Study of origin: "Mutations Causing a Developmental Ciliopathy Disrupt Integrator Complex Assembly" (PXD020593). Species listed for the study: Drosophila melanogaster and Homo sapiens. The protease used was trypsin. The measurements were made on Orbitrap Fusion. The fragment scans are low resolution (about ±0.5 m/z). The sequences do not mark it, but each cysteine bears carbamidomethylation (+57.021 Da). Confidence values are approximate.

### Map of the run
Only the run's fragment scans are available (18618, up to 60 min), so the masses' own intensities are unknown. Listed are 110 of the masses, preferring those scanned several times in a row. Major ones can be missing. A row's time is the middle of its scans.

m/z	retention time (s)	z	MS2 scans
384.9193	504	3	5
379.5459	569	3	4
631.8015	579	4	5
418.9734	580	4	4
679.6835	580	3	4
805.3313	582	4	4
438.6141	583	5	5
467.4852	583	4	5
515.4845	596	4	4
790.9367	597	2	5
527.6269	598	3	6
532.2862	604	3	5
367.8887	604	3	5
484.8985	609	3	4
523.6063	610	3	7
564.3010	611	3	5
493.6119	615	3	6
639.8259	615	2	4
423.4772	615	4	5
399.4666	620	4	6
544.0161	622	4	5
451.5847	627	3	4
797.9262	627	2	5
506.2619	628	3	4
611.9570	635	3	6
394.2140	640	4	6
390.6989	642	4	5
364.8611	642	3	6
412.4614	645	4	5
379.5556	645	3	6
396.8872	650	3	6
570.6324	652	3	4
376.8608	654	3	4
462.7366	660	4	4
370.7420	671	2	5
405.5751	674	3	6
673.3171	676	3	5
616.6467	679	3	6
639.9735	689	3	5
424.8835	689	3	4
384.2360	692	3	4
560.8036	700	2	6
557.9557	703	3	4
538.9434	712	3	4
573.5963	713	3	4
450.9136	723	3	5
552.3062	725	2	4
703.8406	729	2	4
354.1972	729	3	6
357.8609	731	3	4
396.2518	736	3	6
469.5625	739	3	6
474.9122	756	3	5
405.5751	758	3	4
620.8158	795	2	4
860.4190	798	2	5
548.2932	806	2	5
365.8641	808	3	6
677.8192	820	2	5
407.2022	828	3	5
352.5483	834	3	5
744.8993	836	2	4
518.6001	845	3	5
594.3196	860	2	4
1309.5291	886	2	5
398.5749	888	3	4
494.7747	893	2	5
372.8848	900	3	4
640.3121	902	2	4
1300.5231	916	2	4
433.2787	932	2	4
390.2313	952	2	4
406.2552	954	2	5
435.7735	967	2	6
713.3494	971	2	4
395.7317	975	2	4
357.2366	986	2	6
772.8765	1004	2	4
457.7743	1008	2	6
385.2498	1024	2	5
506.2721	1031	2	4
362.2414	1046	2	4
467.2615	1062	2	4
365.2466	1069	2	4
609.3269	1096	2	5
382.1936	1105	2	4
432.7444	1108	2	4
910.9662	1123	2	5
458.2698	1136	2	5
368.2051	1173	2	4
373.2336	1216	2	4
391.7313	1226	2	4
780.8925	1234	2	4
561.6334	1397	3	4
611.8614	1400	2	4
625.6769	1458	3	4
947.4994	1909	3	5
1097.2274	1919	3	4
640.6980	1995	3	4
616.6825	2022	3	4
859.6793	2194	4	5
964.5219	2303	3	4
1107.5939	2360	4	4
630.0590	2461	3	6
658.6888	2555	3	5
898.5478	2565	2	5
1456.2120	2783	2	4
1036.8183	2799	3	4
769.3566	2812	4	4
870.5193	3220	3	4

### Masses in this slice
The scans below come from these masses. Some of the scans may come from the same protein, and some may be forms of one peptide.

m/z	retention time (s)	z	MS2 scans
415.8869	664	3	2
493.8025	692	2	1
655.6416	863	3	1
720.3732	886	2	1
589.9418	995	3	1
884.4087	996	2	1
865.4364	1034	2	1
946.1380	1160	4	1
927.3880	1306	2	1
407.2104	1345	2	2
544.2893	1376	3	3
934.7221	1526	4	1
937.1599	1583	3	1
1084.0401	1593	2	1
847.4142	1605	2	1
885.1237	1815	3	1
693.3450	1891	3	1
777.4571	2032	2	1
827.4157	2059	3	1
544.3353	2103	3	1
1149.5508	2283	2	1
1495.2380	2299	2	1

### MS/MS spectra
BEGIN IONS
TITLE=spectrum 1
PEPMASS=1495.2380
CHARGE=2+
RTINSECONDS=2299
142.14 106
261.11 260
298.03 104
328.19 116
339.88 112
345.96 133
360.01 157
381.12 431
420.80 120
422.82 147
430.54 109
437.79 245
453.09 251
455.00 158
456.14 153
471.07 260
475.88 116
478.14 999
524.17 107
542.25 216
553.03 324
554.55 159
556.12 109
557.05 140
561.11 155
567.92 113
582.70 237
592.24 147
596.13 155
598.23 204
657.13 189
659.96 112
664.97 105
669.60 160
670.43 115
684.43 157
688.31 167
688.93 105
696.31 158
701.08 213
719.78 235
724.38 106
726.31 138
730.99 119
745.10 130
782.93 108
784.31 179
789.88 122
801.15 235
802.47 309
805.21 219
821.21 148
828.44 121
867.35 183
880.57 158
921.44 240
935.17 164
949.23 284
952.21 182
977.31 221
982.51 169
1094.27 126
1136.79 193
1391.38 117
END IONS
Possible peptides:
1. LPIEDPYLEDDGGFLGPLACQPIPFSK as its M+1 isotope, 0.60
2. something else, 0.40
Protein: Brahma associated protein 155 kDa (mor, Q9VF03), if the peptide is right
Annotation: 381.12 = y3 | 453.09 = b4 | 478.14 = y4 | 688.31 = y6 | 828.44 = b7

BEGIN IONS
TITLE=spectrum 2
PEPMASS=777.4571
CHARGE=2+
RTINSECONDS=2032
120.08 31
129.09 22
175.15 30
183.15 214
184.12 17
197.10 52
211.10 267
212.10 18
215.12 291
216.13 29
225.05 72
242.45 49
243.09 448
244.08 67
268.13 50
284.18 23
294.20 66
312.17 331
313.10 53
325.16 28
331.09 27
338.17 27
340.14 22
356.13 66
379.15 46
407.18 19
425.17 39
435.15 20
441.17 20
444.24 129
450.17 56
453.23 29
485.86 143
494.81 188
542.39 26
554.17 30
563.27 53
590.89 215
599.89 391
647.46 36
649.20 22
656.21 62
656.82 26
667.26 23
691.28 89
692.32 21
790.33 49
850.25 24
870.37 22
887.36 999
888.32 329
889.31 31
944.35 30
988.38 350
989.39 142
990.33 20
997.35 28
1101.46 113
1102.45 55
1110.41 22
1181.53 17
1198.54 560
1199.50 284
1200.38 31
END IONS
Possible peptides:
1. ELLPLTPVQLAGFR, 0.99
Protein: Mediator of RNA polymerase II transcription subunit 19 (MED19, Q9VVL6)
Annotation: 120.08 = Imm-F | 175.15 = y1 | 215.12 = a2 | 225.05 = b2-H2O | 243.09 = b2 | 338.17 = b3-H2O | 356.13 = b3 | 379.15 = y3 | 425.17 = a4 | 435.15 = b4-H2O | 444.24 = y8++ | 450.17 = y4 | 453.23 = b4 | 485.86 = y9-H2O++ | 494.81 = y9++ | 563.27 = y5 | 590.89 = y11-H2O++ | 599.89 = y11++ | 649.20 = b6-H2O | 667.26 = b6 | 691.28 = y6 | 692.32 = y6 isotope | 790.33 = y7 | 870.37 = y8-NH3 | 887.36 = y8 | 888.32 = y8 isotope | 988.38 = y9 | 989.39 = y9 isotope | 1101.46 = y10 | 1102.45 = y10 isotope | 1181.53 = y11-NH3 | 1198.54 = y11 | 1199.50 = y11 isotope

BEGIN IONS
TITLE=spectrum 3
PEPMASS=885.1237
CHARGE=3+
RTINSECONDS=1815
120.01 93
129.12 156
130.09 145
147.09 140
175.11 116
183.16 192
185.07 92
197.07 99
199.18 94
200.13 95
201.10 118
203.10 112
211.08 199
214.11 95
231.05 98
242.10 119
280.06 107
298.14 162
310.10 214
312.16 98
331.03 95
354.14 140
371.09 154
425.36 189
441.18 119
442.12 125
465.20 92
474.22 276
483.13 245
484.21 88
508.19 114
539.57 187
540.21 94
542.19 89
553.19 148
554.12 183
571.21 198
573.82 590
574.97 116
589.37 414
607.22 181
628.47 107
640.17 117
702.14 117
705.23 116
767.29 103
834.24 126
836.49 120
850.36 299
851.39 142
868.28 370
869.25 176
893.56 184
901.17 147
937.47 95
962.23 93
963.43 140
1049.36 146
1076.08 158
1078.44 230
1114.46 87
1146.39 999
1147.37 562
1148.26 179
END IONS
Possible peptides:
1. QLEVTPVTPIVMAQPSQEMEQAVK, 0.99
Protein: E3 SUMO-protein ligase RanBP2 (Nup358, A0A0B4K7J2)
Annotation: 147.09 = y1 | 242.10 = b2 | 371.09 = b3 | 442.12 = a4 | 553.19 = b5-H2O | 554.12 = b5-NH3 | 571.21 = b5 | 573.82 = y10++ | 589.37 = b11++ | 705.23 = y6 | 767.29 = b7 | 834.24 = y7 | 850.36 = b8-H2O | 851.39 = b8-H2O isotope | 868.28 = b8 | 869.25 = b8 isotope | 893.56 = y16++ | 962.23 = y8 | 1049.36 = y9 | 1078.44 = b10 | 1146.39 = y10 | 1147.37 = y10 isotope

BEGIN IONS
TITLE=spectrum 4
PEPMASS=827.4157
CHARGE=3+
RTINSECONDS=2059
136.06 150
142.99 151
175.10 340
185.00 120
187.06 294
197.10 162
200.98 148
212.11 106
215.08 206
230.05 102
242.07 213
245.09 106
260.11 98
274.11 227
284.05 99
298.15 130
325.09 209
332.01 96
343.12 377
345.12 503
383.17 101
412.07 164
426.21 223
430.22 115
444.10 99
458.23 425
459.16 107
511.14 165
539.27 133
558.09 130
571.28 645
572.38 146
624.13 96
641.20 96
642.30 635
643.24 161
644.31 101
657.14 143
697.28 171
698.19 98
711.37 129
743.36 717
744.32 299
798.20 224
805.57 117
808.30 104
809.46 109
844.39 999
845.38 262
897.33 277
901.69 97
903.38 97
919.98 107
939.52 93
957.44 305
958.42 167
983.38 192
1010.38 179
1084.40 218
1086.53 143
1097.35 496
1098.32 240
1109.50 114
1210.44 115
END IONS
Possible peptides:
1. AAVTWGAQDYSDEELTTALLAVR, 0.99
Protein: E3 SUMO-protein ligase RanBP2 (Nup358, A0A0B4K7J2)
Annotation: 136.06 = Imm-Y | 142.99 = b2 | 175.10 = y1 | 242.07 = b3 | 274.11 = y2 | 325.09 = b4-H2O | 343.12 = b4 | 345.12 = y3 | 458.23 = y4 | 459.16 = y4 isotope | 511.14 = b5-H2O | 571.28 = y5 | 572.38 = y5 isotope | 624.13 = b12-H2O++ | 642.30 = y6 | 643.24 = y6 isotope | 657.14 = b7 | 743.36 = y7 | 744.32 = y7 isotope | 844.39 = y8 | 845.38 = y8 isotope | 919.98 = b17++ | 939.52 = y9-H2O or y17-NH3++ | 957.44 = y9 | 958.42 = y9 isotope | 1086.53 = y10

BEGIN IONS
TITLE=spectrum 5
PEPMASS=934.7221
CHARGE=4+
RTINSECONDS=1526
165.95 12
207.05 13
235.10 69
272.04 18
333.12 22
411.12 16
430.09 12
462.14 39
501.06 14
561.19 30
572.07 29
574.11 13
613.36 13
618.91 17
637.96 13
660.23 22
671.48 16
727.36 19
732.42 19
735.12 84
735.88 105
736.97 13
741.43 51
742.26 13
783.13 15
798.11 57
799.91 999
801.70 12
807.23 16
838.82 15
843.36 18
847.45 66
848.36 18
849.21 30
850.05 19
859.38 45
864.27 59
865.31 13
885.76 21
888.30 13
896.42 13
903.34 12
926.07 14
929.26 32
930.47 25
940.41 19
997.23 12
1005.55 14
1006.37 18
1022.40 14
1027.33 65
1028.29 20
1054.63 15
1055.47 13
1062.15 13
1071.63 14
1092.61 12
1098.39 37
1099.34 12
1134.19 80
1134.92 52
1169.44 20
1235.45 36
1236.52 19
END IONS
Possible peptides:
1. RVEIVSDEEDATHIVYPVVDPHPDEYARPIFK, 0.90
Protein: Brahma associated protein 155 kDa (mor, Q9VF03)
Annotation: 660.23 = y5 | 735.12 = y12++ | 741.43 = b13++ | 847.45 = b15++ | 1027.33 = b18++ | 1134.19 = b20++ | 1235.45 = y10 | 1236.52 = y10 isotope

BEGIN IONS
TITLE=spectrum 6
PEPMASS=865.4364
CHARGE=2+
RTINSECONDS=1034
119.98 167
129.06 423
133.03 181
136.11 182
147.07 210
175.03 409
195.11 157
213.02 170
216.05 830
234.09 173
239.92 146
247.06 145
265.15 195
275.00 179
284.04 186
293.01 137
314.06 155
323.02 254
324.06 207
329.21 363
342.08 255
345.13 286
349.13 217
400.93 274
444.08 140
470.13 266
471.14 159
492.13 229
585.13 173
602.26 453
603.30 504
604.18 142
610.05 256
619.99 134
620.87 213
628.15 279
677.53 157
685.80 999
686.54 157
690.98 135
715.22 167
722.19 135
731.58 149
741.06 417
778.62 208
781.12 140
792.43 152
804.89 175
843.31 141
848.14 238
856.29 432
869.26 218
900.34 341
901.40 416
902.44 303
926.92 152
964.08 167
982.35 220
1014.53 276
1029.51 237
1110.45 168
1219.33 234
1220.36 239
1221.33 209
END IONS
Possible peptides:
1. SQIYQQLFTHAEHK, 0.99
Protein: E3 SUMO-protein ligase RanBP2 (Nup358, A0A0B4K7J2)
Annotation: 119.98 = Imm-F | 129.06 = y1-H2O | 136.11 = Imm-Y | 147.07 = y1 | 216.05 = b2 | 284.04 = y2 | 329.21 = b3 | 492.13 = b4 | 602.26 = b5-H2O | 603.30 = b5-NH3 or y5-H2O | 619.99 = y10++ or b5 | 722.19 = y6 | 843.31 = b7-H2O | 856.29 = prec-H2O++ | 869.26 = y7 | 982.35 = y8 | 1110.45 = y9

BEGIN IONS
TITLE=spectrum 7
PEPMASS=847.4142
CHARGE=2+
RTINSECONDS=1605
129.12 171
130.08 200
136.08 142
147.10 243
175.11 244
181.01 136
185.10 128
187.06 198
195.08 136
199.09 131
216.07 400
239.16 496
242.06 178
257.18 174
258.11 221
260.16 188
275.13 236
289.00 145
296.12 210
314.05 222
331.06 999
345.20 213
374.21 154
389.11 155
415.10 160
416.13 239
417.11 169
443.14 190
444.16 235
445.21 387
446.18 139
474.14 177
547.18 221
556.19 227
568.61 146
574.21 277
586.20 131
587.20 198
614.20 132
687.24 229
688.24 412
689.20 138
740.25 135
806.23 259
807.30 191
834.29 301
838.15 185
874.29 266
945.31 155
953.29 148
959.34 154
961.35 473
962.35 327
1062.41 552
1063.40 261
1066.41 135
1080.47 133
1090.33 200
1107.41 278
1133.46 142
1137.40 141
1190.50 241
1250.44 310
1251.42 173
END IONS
Possible peptides:
1. SQDICQQFLEAVQK, 0.99
Protein: E3 SUMO-protein ligase RanBP2 (Nup358, A0A0B4K7J2)
Annotation: 147.10 = y1 | 199.09 = b2-NH3 | 216.07 = b2 | 257.18 = y2-H2O | 258.11 = y2-NH3 | 275.13 = y2 | 314.05 = b3-NH3 | 331.06 = b3 | 374.21 = y3 | 416.13 = a4 | 444.16 = b4 | 445.21 = y4 | 446.18 = y4 isotope | 574.21 = y5 | 586.20 = b5-H2O | 587.20 = b5-NH3 | 687.24 = y6 | 834.29 = y7 | 1250.44 = y10 | 1251.42 = y10 isotope

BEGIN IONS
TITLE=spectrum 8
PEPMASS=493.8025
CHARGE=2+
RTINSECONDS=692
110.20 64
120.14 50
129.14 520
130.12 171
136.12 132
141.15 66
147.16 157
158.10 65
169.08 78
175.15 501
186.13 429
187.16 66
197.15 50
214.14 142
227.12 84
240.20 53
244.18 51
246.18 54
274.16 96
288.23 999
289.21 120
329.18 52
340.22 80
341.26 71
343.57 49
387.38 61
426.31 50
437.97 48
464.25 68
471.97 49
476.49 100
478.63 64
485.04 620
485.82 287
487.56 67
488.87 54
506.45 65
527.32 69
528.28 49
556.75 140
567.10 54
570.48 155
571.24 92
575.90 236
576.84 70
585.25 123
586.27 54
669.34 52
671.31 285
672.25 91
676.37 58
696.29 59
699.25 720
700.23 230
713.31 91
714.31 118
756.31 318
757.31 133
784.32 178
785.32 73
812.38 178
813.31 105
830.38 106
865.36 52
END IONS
Possible peptides:
1. SSNLLLALR, 0.80
2. something else, 0.20
Protein: Solute carrier organic anion transporter family member (Oatp58Db-RA, C4XVL1), if the peptide is right
Annotation: 147.16 = a2 | 175.15 = y1 or b2 | 288.23 = y2 | 485.04 = prec-H2O++ | 585.25 = y5 | 586.27 = y5 isotope | 699.25 = b7 | 700.23 = b7 isotope | 812.38 = b8 or y7

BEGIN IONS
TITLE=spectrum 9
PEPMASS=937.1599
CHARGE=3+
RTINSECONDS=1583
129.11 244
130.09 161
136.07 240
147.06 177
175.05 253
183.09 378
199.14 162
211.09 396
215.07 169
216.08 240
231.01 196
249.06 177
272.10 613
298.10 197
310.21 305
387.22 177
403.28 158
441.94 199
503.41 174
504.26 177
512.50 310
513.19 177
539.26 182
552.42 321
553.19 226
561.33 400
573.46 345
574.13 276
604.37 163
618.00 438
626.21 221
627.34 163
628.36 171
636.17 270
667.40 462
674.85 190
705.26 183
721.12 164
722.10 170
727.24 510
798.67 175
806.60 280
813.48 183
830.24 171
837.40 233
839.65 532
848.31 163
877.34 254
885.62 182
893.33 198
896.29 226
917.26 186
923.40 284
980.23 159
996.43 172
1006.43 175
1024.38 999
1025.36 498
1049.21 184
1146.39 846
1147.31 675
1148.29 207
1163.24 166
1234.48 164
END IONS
Compared with scan 3, the neutral mass is about 156.11 Da heavier. The peaks in common include that scan's y1, y6, y9, y10 and y16++. Shifted by that mass, divided by the ion's charge: scan 3's b5 to 727.24 (b6 here), b7 to 923.40 (b8 here), b8 to 1024.38 (b9 here), b10 to 1234.48 (b11 here), b11++ to 667.40 (b12++ here).
Possible peptides:
1. RQLEVTPVTPIVMAQPSQEMEQAVK, 0.99
Protein: E3 SUMO-protein ligase RanBP2 (Nup358, A0A0B4K7J2)
Annotation: 147.06 = y1 | 561.33 = b10++ | 574.13 = y5 | 618.00 = b11++ | 626.21 = b5 | 667.40 = b12++ | 705.26 = y6 | 727.24 = b6 | 893.33 = y16++ | 923.40 = b8 | 996.43 = a9 | 1006.43 = b9-H2O | 1024.38 = b9 | 1025.36 = b9 isotope | 1049.21 = y9 | 1146.39 = y10 | 1147.31 = y10 isotope | 1234.48 = b11

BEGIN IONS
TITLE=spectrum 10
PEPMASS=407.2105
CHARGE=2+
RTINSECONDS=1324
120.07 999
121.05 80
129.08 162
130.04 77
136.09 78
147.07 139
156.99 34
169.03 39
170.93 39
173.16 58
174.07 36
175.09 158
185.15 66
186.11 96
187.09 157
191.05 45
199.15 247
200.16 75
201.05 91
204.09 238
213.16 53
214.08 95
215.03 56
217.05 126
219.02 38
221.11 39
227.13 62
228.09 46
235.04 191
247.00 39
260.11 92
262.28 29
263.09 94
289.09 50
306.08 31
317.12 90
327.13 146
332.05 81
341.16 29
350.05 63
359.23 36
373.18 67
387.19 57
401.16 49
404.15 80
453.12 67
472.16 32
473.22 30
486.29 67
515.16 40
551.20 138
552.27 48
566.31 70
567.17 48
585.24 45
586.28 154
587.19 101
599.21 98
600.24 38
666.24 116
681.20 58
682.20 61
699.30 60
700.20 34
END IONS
Possible peptides:
1. FDFSIGK, 0.95
Protein: Brahma associated protein 155 kDa (mor, Q9VF03)
Annotation: 129.08 = y1-H2O | 147.07 = y1 | 186.11 = y2-H2O | 187.09 = y2-NH3 | 204.09 = y2 | 235.04 = a2 | 263.09 = b2 | 317.12 = y3 | 387.19 = y4-NH3 | 404.15 = y4 | 551.20 = y5 | 552.27 = y5 isotope | 666.24 = y6

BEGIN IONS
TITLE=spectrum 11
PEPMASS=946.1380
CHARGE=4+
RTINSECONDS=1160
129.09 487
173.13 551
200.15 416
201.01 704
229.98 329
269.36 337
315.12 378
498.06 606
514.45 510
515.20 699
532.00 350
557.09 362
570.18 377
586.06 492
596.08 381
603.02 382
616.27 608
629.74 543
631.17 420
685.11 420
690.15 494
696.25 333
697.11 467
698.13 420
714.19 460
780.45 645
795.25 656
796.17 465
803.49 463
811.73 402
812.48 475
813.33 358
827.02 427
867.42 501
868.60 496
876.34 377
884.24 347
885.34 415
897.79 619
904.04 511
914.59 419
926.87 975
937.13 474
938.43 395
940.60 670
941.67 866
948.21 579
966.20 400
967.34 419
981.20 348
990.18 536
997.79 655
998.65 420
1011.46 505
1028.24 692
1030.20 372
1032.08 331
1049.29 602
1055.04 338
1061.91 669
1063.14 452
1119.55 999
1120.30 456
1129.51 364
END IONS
Possible peptides:
1. AEAENAQVAGDDDEEDGADQEGM(ox)QFDPEKEFNHK, 0.90
Protein: Eukaryotic translation initiation factor 2 subunit 1 (eIF2alpha, P41374)
Annotation: 129.09 = y1-H2O | 173.13 = a2 | 201.01 = b2 | 515.20 = b5 | 714.19 = b7 | 884.24 = b9 | 1061.91 = y18++ | 1119.55 = y19++

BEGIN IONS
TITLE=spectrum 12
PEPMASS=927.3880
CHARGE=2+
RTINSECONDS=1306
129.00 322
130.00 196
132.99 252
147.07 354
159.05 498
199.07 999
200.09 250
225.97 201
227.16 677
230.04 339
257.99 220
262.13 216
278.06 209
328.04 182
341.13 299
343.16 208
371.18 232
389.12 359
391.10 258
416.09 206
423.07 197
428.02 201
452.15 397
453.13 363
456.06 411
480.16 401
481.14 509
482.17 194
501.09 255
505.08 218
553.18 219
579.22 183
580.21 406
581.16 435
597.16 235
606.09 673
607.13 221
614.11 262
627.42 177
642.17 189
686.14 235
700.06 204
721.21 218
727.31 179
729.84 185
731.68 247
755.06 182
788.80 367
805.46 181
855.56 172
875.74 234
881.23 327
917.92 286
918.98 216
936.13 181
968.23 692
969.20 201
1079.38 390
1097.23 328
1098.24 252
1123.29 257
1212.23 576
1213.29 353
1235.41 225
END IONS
Possible peptides:
1. ILNDWDESCDGCLEK, 0.99
Protein: Mesencephalic astrocyte-derived neurotrophic factor homolog (Manf, Q9XZ63)
Annotation: 129.00 = y1-H2O | 147.07 = y1 | 159.05 = Imm-W | 199.07 = a2 | 227.16 = b2 | 257.99 = y2-H2O | 341.13 = b3 | 371.18 = y3-H2O | 389.12 = y3 | 428.02 = a4 | 456.06 = b4 | 606.09 = y5 | 607.13 = y5 isotope | 614.11 = a5 | 642.17 = b5 | 721.21 = y6 | 881.23 = y7 | 968.23 = y8 | 969.20 = y8 isotope | 1097.23 = y9 | 1098.24 = y9 isotope | 1212.23 = y10 | 1213.29 = y10 isotope

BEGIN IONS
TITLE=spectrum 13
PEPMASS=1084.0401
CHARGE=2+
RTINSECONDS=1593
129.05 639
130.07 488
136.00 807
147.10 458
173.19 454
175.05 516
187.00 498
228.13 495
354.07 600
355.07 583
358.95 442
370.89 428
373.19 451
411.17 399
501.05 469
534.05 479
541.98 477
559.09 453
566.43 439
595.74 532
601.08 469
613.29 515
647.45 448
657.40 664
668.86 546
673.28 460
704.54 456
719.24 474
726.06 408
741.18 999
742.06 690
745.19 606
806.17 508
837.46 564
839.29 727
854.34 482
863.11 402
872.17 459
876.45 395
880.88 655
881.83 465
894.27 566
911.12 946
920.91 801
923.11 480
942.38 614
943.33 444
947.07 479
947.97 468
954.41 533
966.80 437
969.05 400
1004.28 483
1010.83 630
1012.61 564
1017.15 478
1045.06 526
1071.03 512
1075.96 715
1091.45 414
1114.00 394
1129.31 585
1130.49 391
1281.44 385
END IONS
Possible peptides:
1. NAGPAMAGPHHWQAKGGQVPR, 0.40
2. LTLPAENFPSDGALPGGGGSGPR, 0.15
3. something else, 0.45
Another sequence also explains some of the peaks.
Protein: Protein FAM83G (FAM83G, A6ND36, Homo sapiens), if the peptide is right
Annotation for the leading candidate: 175.05 = y1 | 411.17 = b5 | 613.29 = y6 or b7

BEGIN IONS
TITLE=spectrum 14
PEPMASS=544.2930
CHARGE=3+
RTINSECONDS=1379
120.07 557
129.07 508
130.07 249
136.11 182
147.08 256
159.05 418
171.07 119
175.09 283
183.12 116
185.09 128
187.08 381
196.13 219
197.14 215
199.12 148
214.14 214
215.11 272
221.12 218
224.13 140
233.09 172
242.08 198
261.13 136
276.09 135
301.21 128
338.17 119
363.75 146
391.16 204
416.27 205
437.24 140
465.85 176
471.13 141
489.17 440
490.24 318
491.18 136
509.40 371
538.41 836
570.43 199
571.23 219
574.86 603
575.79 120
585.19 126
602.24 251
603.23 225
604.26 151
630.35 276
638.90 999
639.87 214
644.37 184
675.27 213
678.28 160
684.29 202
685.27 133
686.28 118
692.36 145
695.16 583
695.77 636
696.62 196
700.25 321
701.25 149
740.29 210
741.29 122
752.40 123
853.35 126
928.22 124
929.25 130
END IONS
Possible peptides:
1. QLIQMWRPQGAFR, 0.99
Protein: E3 SUMO-protein ligase RanBP2 (Nup358, A0A0B4K7J2)
Annotation: 120.07 = Imm-F | 159.05 = Imm-W | 175.09 = y1 | 214.14 = a2 | 224.13 = b2-H2O | 242.08 = b2 | 338.17 = y6++ or b3-NH3 | 416.27 = y7++ | 509.40 = y8++ | 538.41 = prec-H2O+++ | 574.86 = y9++ | 638.90 = y10++ | 675.27 = y6 | 695.77 = y11++

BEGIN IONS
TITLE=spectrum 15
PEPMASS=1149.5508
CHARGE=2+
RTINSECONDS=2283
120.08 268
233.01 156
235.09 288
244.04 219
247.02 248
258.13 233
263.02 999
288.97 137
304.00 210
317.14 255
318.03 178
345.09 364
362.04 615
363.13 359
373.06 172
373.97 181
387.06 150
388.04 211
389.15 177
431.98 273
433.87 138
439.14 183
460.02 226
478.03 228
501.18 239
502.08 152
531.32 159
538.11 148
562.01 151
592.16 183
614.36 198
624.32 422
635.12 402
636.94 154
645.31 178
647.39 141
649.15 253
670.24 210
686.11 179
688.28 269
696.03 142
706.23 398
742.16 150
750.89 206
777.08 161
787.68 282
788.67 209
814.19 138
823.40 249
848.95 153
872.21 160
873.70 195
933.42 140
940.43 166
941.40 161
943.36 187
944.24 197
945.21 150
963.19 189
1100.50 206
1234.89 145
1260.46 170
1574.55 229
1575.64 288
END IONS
Possible peptides:
1. DFVFGSAPAFGQMATFSFTAAK, 0.90
Protein: E3 SUMO-protein ligase RanBP2 (Nup358, A0A0B4K7J2)
Annotation: 120.08 = Imm-F | 235.09 = a2 | 263.02 = b2 | 288.97 = y3 | 362.04 = b3 | 373.06 = y4-NH3 | 538.11 = a5 | 624.32 = y6 | 635.12 = b6-H2O | 706.23 = b7-H2O | 823.40 = y16++ | 872.21 = y8 | 943.36 = y9 | 1574.55 = y15

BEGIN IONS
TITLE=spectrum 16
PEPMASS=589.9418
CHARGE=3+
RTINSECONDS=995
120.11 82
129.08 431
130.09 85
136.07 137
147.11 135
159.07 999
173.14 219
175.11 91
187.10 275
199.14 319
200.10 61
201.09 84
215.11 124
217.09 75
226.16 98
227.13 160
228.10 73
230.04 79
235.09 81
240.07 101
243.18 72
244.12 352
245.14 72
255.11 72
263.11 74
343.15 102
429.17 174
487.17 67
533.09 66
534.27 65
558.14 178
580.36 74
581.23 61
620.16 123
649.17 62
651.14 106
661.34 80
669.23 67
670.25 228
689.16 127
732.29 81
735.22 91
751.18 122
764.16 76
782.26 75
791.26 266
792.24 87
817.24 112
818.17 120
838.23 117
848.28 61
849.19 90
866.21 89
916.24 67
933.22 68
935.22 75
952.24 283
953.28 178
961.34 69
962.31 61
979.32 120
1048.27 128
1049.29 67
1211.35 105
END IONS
Possible peptides:
1. SVLEKYDDEMEGQPK, 0.99
Protein: LD23187p (Dmel\CG6686, Q95TU2)
Annotation: 129.08 = y1-H2O | 136.07 = Imm-Y | 147.11 = y1 | 159.07 = a2 | 187.10 = b2 | 215.11 = y4++ or b4++ | 226.16 = y2-H2O | 227.13 = y2-NH3 | 244.12 = y2 | 429.17 = y4 or b4 | 558.14 = y5 | 661.34 = b11-H2O++ or y11-H2O++ | 670.25 = y11++ or b11++ | 689.16 = y6 | 735.22 = y12++ | 782.26 = y13-H2O++ | 791.26 = y13++ | 818.17 = y7 | 916.24 = y8-NH3 | 1048.27 = y9 | 1049.29 = y9 isotope | 1211.35 = y10

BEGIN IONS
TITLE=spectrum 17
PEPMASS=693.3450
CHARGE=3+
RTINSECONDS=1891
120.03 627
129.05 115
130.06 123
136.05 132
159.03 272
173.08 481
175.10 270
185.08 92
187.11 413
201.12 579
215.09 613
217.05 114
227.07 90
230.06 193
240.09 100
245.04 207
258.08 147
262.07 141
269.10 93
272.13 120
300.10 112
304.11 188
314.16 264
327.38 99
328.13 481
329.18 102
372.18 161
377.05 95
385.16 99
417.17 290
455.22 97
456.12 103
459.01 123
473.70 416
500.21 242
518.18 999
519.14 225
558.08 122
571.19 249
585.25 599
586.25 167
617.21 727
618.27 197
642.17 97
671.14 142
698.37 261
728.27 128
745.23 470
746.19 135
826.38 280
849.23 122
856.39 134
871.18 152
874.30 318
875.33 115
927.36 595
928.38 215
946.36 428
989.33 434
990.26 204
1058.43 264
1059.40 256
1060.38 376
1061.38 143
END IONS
Possible peptides:
1. SLLWAANDFADEQVTLER, 0.99
Protein: E3 SUMO-protein ligase RanBP2 (Nup358, A0A0B4K7J2)
Annotation: 120.03 = Imm-F | 159.03 = Imm-W | 173.08 = a2 | 175.10 = y1 | 201.12 = b2 | 304.11 = y2 | 314.16 = b3 | 417.17 = y3 | 500.21 = b4 or y4-H2O | 518.18 = y4 | 519.14 = y4 isotope | 571.19 = b5 | 617.21 = y5 | 618.27 = y5 isotope | 642.17 = b6 | 728.27 = y6-NH3 or a7 | 745.23 = y6 | 746.19 = y6 isotope | 871.18 = b8 | 874.30 = y7 | 875.33 = y7 isotope | 989.33 = y8 | 990.26 = y8 isotope | 1060.38 = y9 | 1061.38 = y9 isotope

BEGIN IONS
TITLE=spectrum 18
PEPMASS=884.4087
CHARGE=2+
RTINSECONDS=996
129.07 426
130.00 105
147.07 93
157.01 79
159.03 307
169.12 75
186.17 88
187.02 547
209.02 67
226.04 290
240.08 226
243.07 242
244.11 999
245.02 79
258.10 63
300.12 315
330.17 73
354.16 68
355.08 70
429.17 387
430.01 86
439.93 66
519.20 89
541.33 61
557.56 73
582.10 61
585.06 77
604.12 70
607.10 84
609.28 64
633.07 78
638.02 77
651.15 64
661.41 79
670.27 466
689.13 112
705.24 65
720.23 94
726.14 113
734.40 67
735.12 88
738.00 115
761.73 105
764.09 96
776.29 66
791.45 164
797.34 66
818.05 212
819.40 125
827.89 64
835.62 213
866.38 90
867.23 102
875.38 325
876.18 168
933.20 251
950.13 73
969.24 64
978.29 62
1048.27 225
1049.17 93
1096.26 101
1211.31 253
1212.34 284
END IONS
The same neutral mass as scan 16, at another charge and at about the same time. Shared peaks include that scan's y1, y2, y6, y7, y9, y10, y12++ and y13++.
Possible peptides:
1. SVLEKYDDEMEGQPK, 0.99
Protein: LD23187p (Dmel\CG6686, Q95TU2)
Annotation: 129.07 = y1-H2O | 147.07 = y1 | 159.03 = a2 | 169.12 = b2-H2O | 187.02 = b2 | 226.04 = y2-H2O | 244.11 = y2 | 300.12 = b3 | 354.16 = y3-H2O | 355.08 = y3-NH3 | 429.17 = y4 or b4 | 541.33 = y5-NH3 | 670.27 = y11++ or b11++ | 689.13 = y6 | 720.23 = b6 | 735.12 = y12++ | 791.45 = y13++ | 818.05 = y7 | 875.38 = prec-H2O++ | 933.20 = y8 | 1048.27 = y9 | 1049.17 = y9 isotope | 1211.31 = y10

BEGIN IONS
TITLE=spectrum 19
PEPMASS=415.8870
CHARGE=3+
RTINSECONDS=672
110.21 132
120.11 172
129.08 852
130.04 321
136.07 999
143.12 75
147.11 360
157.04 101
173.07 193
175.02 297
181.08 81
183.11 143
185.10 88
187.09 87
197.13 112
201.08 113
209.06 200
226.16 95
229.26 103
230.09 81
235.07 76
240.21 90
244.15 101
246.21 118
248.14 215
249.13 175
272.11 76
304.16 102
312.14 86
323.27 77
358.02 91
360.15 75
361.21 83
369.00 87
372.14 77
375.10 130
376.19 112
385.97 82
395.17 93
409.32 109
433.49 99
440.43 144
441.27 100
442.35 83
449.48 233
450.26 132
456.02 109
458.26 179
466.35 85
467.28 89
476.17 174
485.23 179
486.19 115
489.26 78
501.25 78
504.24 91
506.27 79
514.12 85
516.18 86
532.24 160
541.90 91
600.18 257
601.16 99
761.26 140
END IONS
Possible peptides:
1. YLAHSSEPITK, 0.98
Protein: Brahma associated protein 155 kDa (mor, Q9VF03)
Annotation: 129.08 = y1-H2O | 136.07 = Imm-Y | 147.11 = y1 | 248.14 = y2 | 361.21 = y3 | 372.14 = y7-H2O++ | 458.26 = y4 | 485.23 = b4 or y9++ | 541.90 = y10++

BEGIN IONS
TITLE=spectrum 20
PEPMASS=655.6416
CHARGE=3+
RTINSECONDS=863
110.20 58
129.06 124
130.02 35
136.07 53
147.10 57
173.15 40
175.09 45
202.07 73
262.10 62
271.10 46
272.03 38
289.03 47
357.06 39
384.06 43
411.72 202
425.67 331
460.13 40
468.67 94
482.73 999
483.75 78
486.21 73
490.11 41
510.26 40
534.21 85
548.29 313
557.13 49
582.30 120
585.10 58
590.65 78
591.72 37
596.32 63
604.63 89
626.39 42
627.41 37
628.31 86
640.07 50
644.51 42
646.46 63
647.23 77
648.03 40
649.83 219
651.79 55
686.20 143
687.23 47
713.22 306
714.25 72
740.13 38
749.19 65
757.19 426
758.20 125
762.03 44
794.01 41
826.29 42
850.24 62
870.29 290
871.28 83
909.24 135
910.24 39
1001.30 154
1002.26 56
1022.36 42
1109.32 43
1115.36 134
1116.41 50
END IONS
Possible peptides:
1. VRDDAVGHNMIATCYSR, 0.99
Protein: E3 SUMO-protein ligase RanBP2 (Nup358, A0A0B4K7J2)
Annotation: 129.06 = b2++ | 136.07 = Imm-Y | 175.09 = y1 | 262.10 = y2 | 357.06 = b7++ | 425.67 = b8++ | 482.73 = b9++ | 486.21 = b4 | 548.29 = b10++ | 557.13 = b5 | 585.10 = y4 | 604.63 = b11++ | 628.31 = a6 | 649.83 = prec-H2O+++ | 686.20 = y5 | 687.23 = y5 isotope | 713.22 = b7 | 714.25 = b7 isotope | 757.19 = y6 | 758.20 = y6 isotope | 850.24 = b8 | 870.29 = y7 | 871.28 = y7 isotope | 1001.30 = y8 | 1002.26 = y8 isotope | 1115.36 = y9 | 1116.41 = y9 isotope

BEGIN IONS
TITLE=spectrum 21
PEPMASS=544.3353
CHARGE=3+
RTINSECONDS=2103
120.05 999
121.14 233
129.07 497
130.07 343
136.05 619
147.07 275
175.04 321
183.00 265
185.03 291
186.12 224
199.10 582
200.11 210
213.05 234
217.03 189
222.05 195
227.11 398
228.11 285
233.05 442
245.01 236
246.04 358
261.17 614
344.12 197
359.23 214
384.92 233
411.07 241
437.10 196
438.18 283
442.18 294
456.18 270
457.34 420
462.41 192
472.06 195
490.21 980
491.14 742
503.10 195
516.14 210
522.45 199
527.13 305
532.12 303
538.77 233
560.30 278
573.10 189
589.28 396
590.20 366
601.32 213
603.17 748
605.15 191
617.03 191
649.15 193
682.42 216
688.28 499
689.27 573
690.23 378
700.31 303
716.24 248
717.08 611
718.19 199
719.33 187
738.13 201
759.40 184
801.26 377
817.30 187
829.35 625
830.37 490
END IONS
Possible peptides:
1. KVDLFNIIVVPFVK, 0.99
Protein: Vacuolar protein sorting-associated protein 11 homolog (Vps11, Q8SX81)
Annotation: 120.05 = Imm-F | 147.07 = y1 | 246.04 = y2 | 359.23 = b6++ | 438.18 = b4-H2O | 456.18 = b4 | 472.06 = b8++ or y4-H2O | 490.21 = y4 | 589.28 = y5 | 603.17 = b5 | 688.28 = y6 | 801.26 = y7

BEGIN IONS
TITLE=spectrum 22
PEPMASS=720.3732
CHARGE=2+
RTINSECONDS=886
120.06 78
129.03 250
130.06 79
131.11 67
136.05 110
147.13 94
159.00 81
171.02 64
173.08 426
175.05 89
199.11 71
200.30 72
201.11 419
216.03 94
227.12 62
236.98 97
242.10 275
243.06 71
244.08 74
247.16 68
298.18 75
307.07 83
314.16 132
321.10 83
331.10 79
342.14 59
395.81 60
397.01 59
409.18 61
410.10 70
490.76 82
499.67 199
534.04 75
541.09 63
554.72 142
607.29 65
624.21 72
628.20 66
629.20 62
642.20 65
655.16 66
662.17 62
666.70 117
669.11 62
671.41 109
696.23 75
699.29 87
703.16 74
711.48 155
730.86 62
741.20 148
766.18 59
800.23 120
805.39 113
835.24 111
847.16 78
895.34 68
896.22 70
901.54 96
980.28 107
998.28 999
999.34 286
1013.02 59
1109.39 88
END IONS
Possible peptides:
1. TVLQPTTASGYSSK, 0.99
Protein: Clock interacting protein circadian, isoform A (Cipc, Q95R29)
Annotation: 129.03 = y1-H2O | 136.05 = Imm-Y | 147.13 = y1 | 173.08 = a2 | 201.11 = b2 | 216.03 = y2-H2O | 314.16 = b3 | 321.10 = y3 | 490.76 = y10-H2O++ | 499.67 = y10++ | 541.09 = y5 | 628.20 = y6 | 699.29 = y7 | 711.48 = prec-H2O++ | 741.20 = b7 | 800.23 = y8 | 901.54 = y9 | 998.28 = y10 | 999.34 = y10 isotope | 1109.39 = y11-NH3

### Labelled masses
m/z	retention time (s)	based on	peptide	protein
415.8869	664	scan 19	YLAHSSEPITK	mor
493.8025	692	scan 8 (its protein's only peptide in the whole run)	SSNLLLALR (uncertain)	Oatp58Db-RA, if the peptide is right (rests on one peptide)
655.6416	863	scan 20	VRDDAVGHNMIATCYSR	Nup358
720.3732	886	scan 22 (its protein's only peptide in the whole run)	TVLQPTTASGYSSK	Cipc (rests on one peptide)
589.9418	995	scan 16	SVLEKYDDEMEGQPK	LD23187p (Q95TU2)
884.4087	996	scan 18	SVLEKYDDEMEGQPK	LD23187p (Q95TU2)
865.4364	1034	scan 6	SQIYQQLFTHAEHK	Nup358
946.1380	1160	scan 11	AEAENAQVAGDDDEEDGADQEGM(ox)QFDPEKEFNHK	eIF2alpha
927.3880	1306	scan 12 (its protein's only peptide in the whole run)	ILNDWDESCDGCLEK	Manf (rests on one peptide)
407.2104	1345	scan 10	FDFSIGK	mor
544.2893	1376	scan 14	QLIQMWRPQGAFR	Nup358
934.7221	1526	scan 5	RVEIVSDEEDATHIVYPVVDPHPDEYARPIFK	mor
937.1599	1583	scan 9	RQLEVTPVTPIVMAQPSQEMEQAVK	Nup358
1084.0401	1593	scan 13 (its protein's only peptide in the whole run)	NAGPAMAGPHHWQAKGGQVPR (only a guess)	FAM83G, if the peptide is right (rests on one peptide)
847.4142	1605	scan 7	SQDICQQFLEAVQK	Nup358
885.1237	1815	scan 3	QLEVTPVTPIVMAQPSQEMEQAVK	Nup358
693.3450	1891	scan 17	SLLWAANDFADEQVTLER	Nup358
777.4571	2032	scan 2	ELLPLTPVQLAGFR	MED19
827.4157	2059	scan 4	AAVTWGAQDYSDEELTTALLAVR	Nup358
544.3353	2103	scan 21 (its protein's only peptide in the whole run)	KVDLFNIIVVPFVK	Vps11 (rests on one peptide)
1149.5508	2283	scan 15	DFVFGSAPAFGQMATFSFTAAK	Nup358
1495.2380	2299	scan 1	LPIEDPYLEDDGGFLGPLACQPIPFSK as its M+1 isotope (uncertain)	mor, if the peptide is right

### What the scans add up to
- Scans 3, 4, 6, 7, 9, 14, 15, 17 and 20: 9 peptides of E3 SUMO-protein ligase RanBP2 (Nup358, A0A0B4K7J2). These scans cover residues 55-71, 365-377, 440-453, 840-864, 1401-1418, 1697-1719, 1722-1735 and 2412-2433 of its 2718 residues.
- Scans 5, 10 and 19: 3 peptides of Brahma associated protein 155 kDa (mor, Q9VF03). These scans cover residues 40-50, 113-119 and 171-202 of its 1209 residues. Scan 1 may belong here too.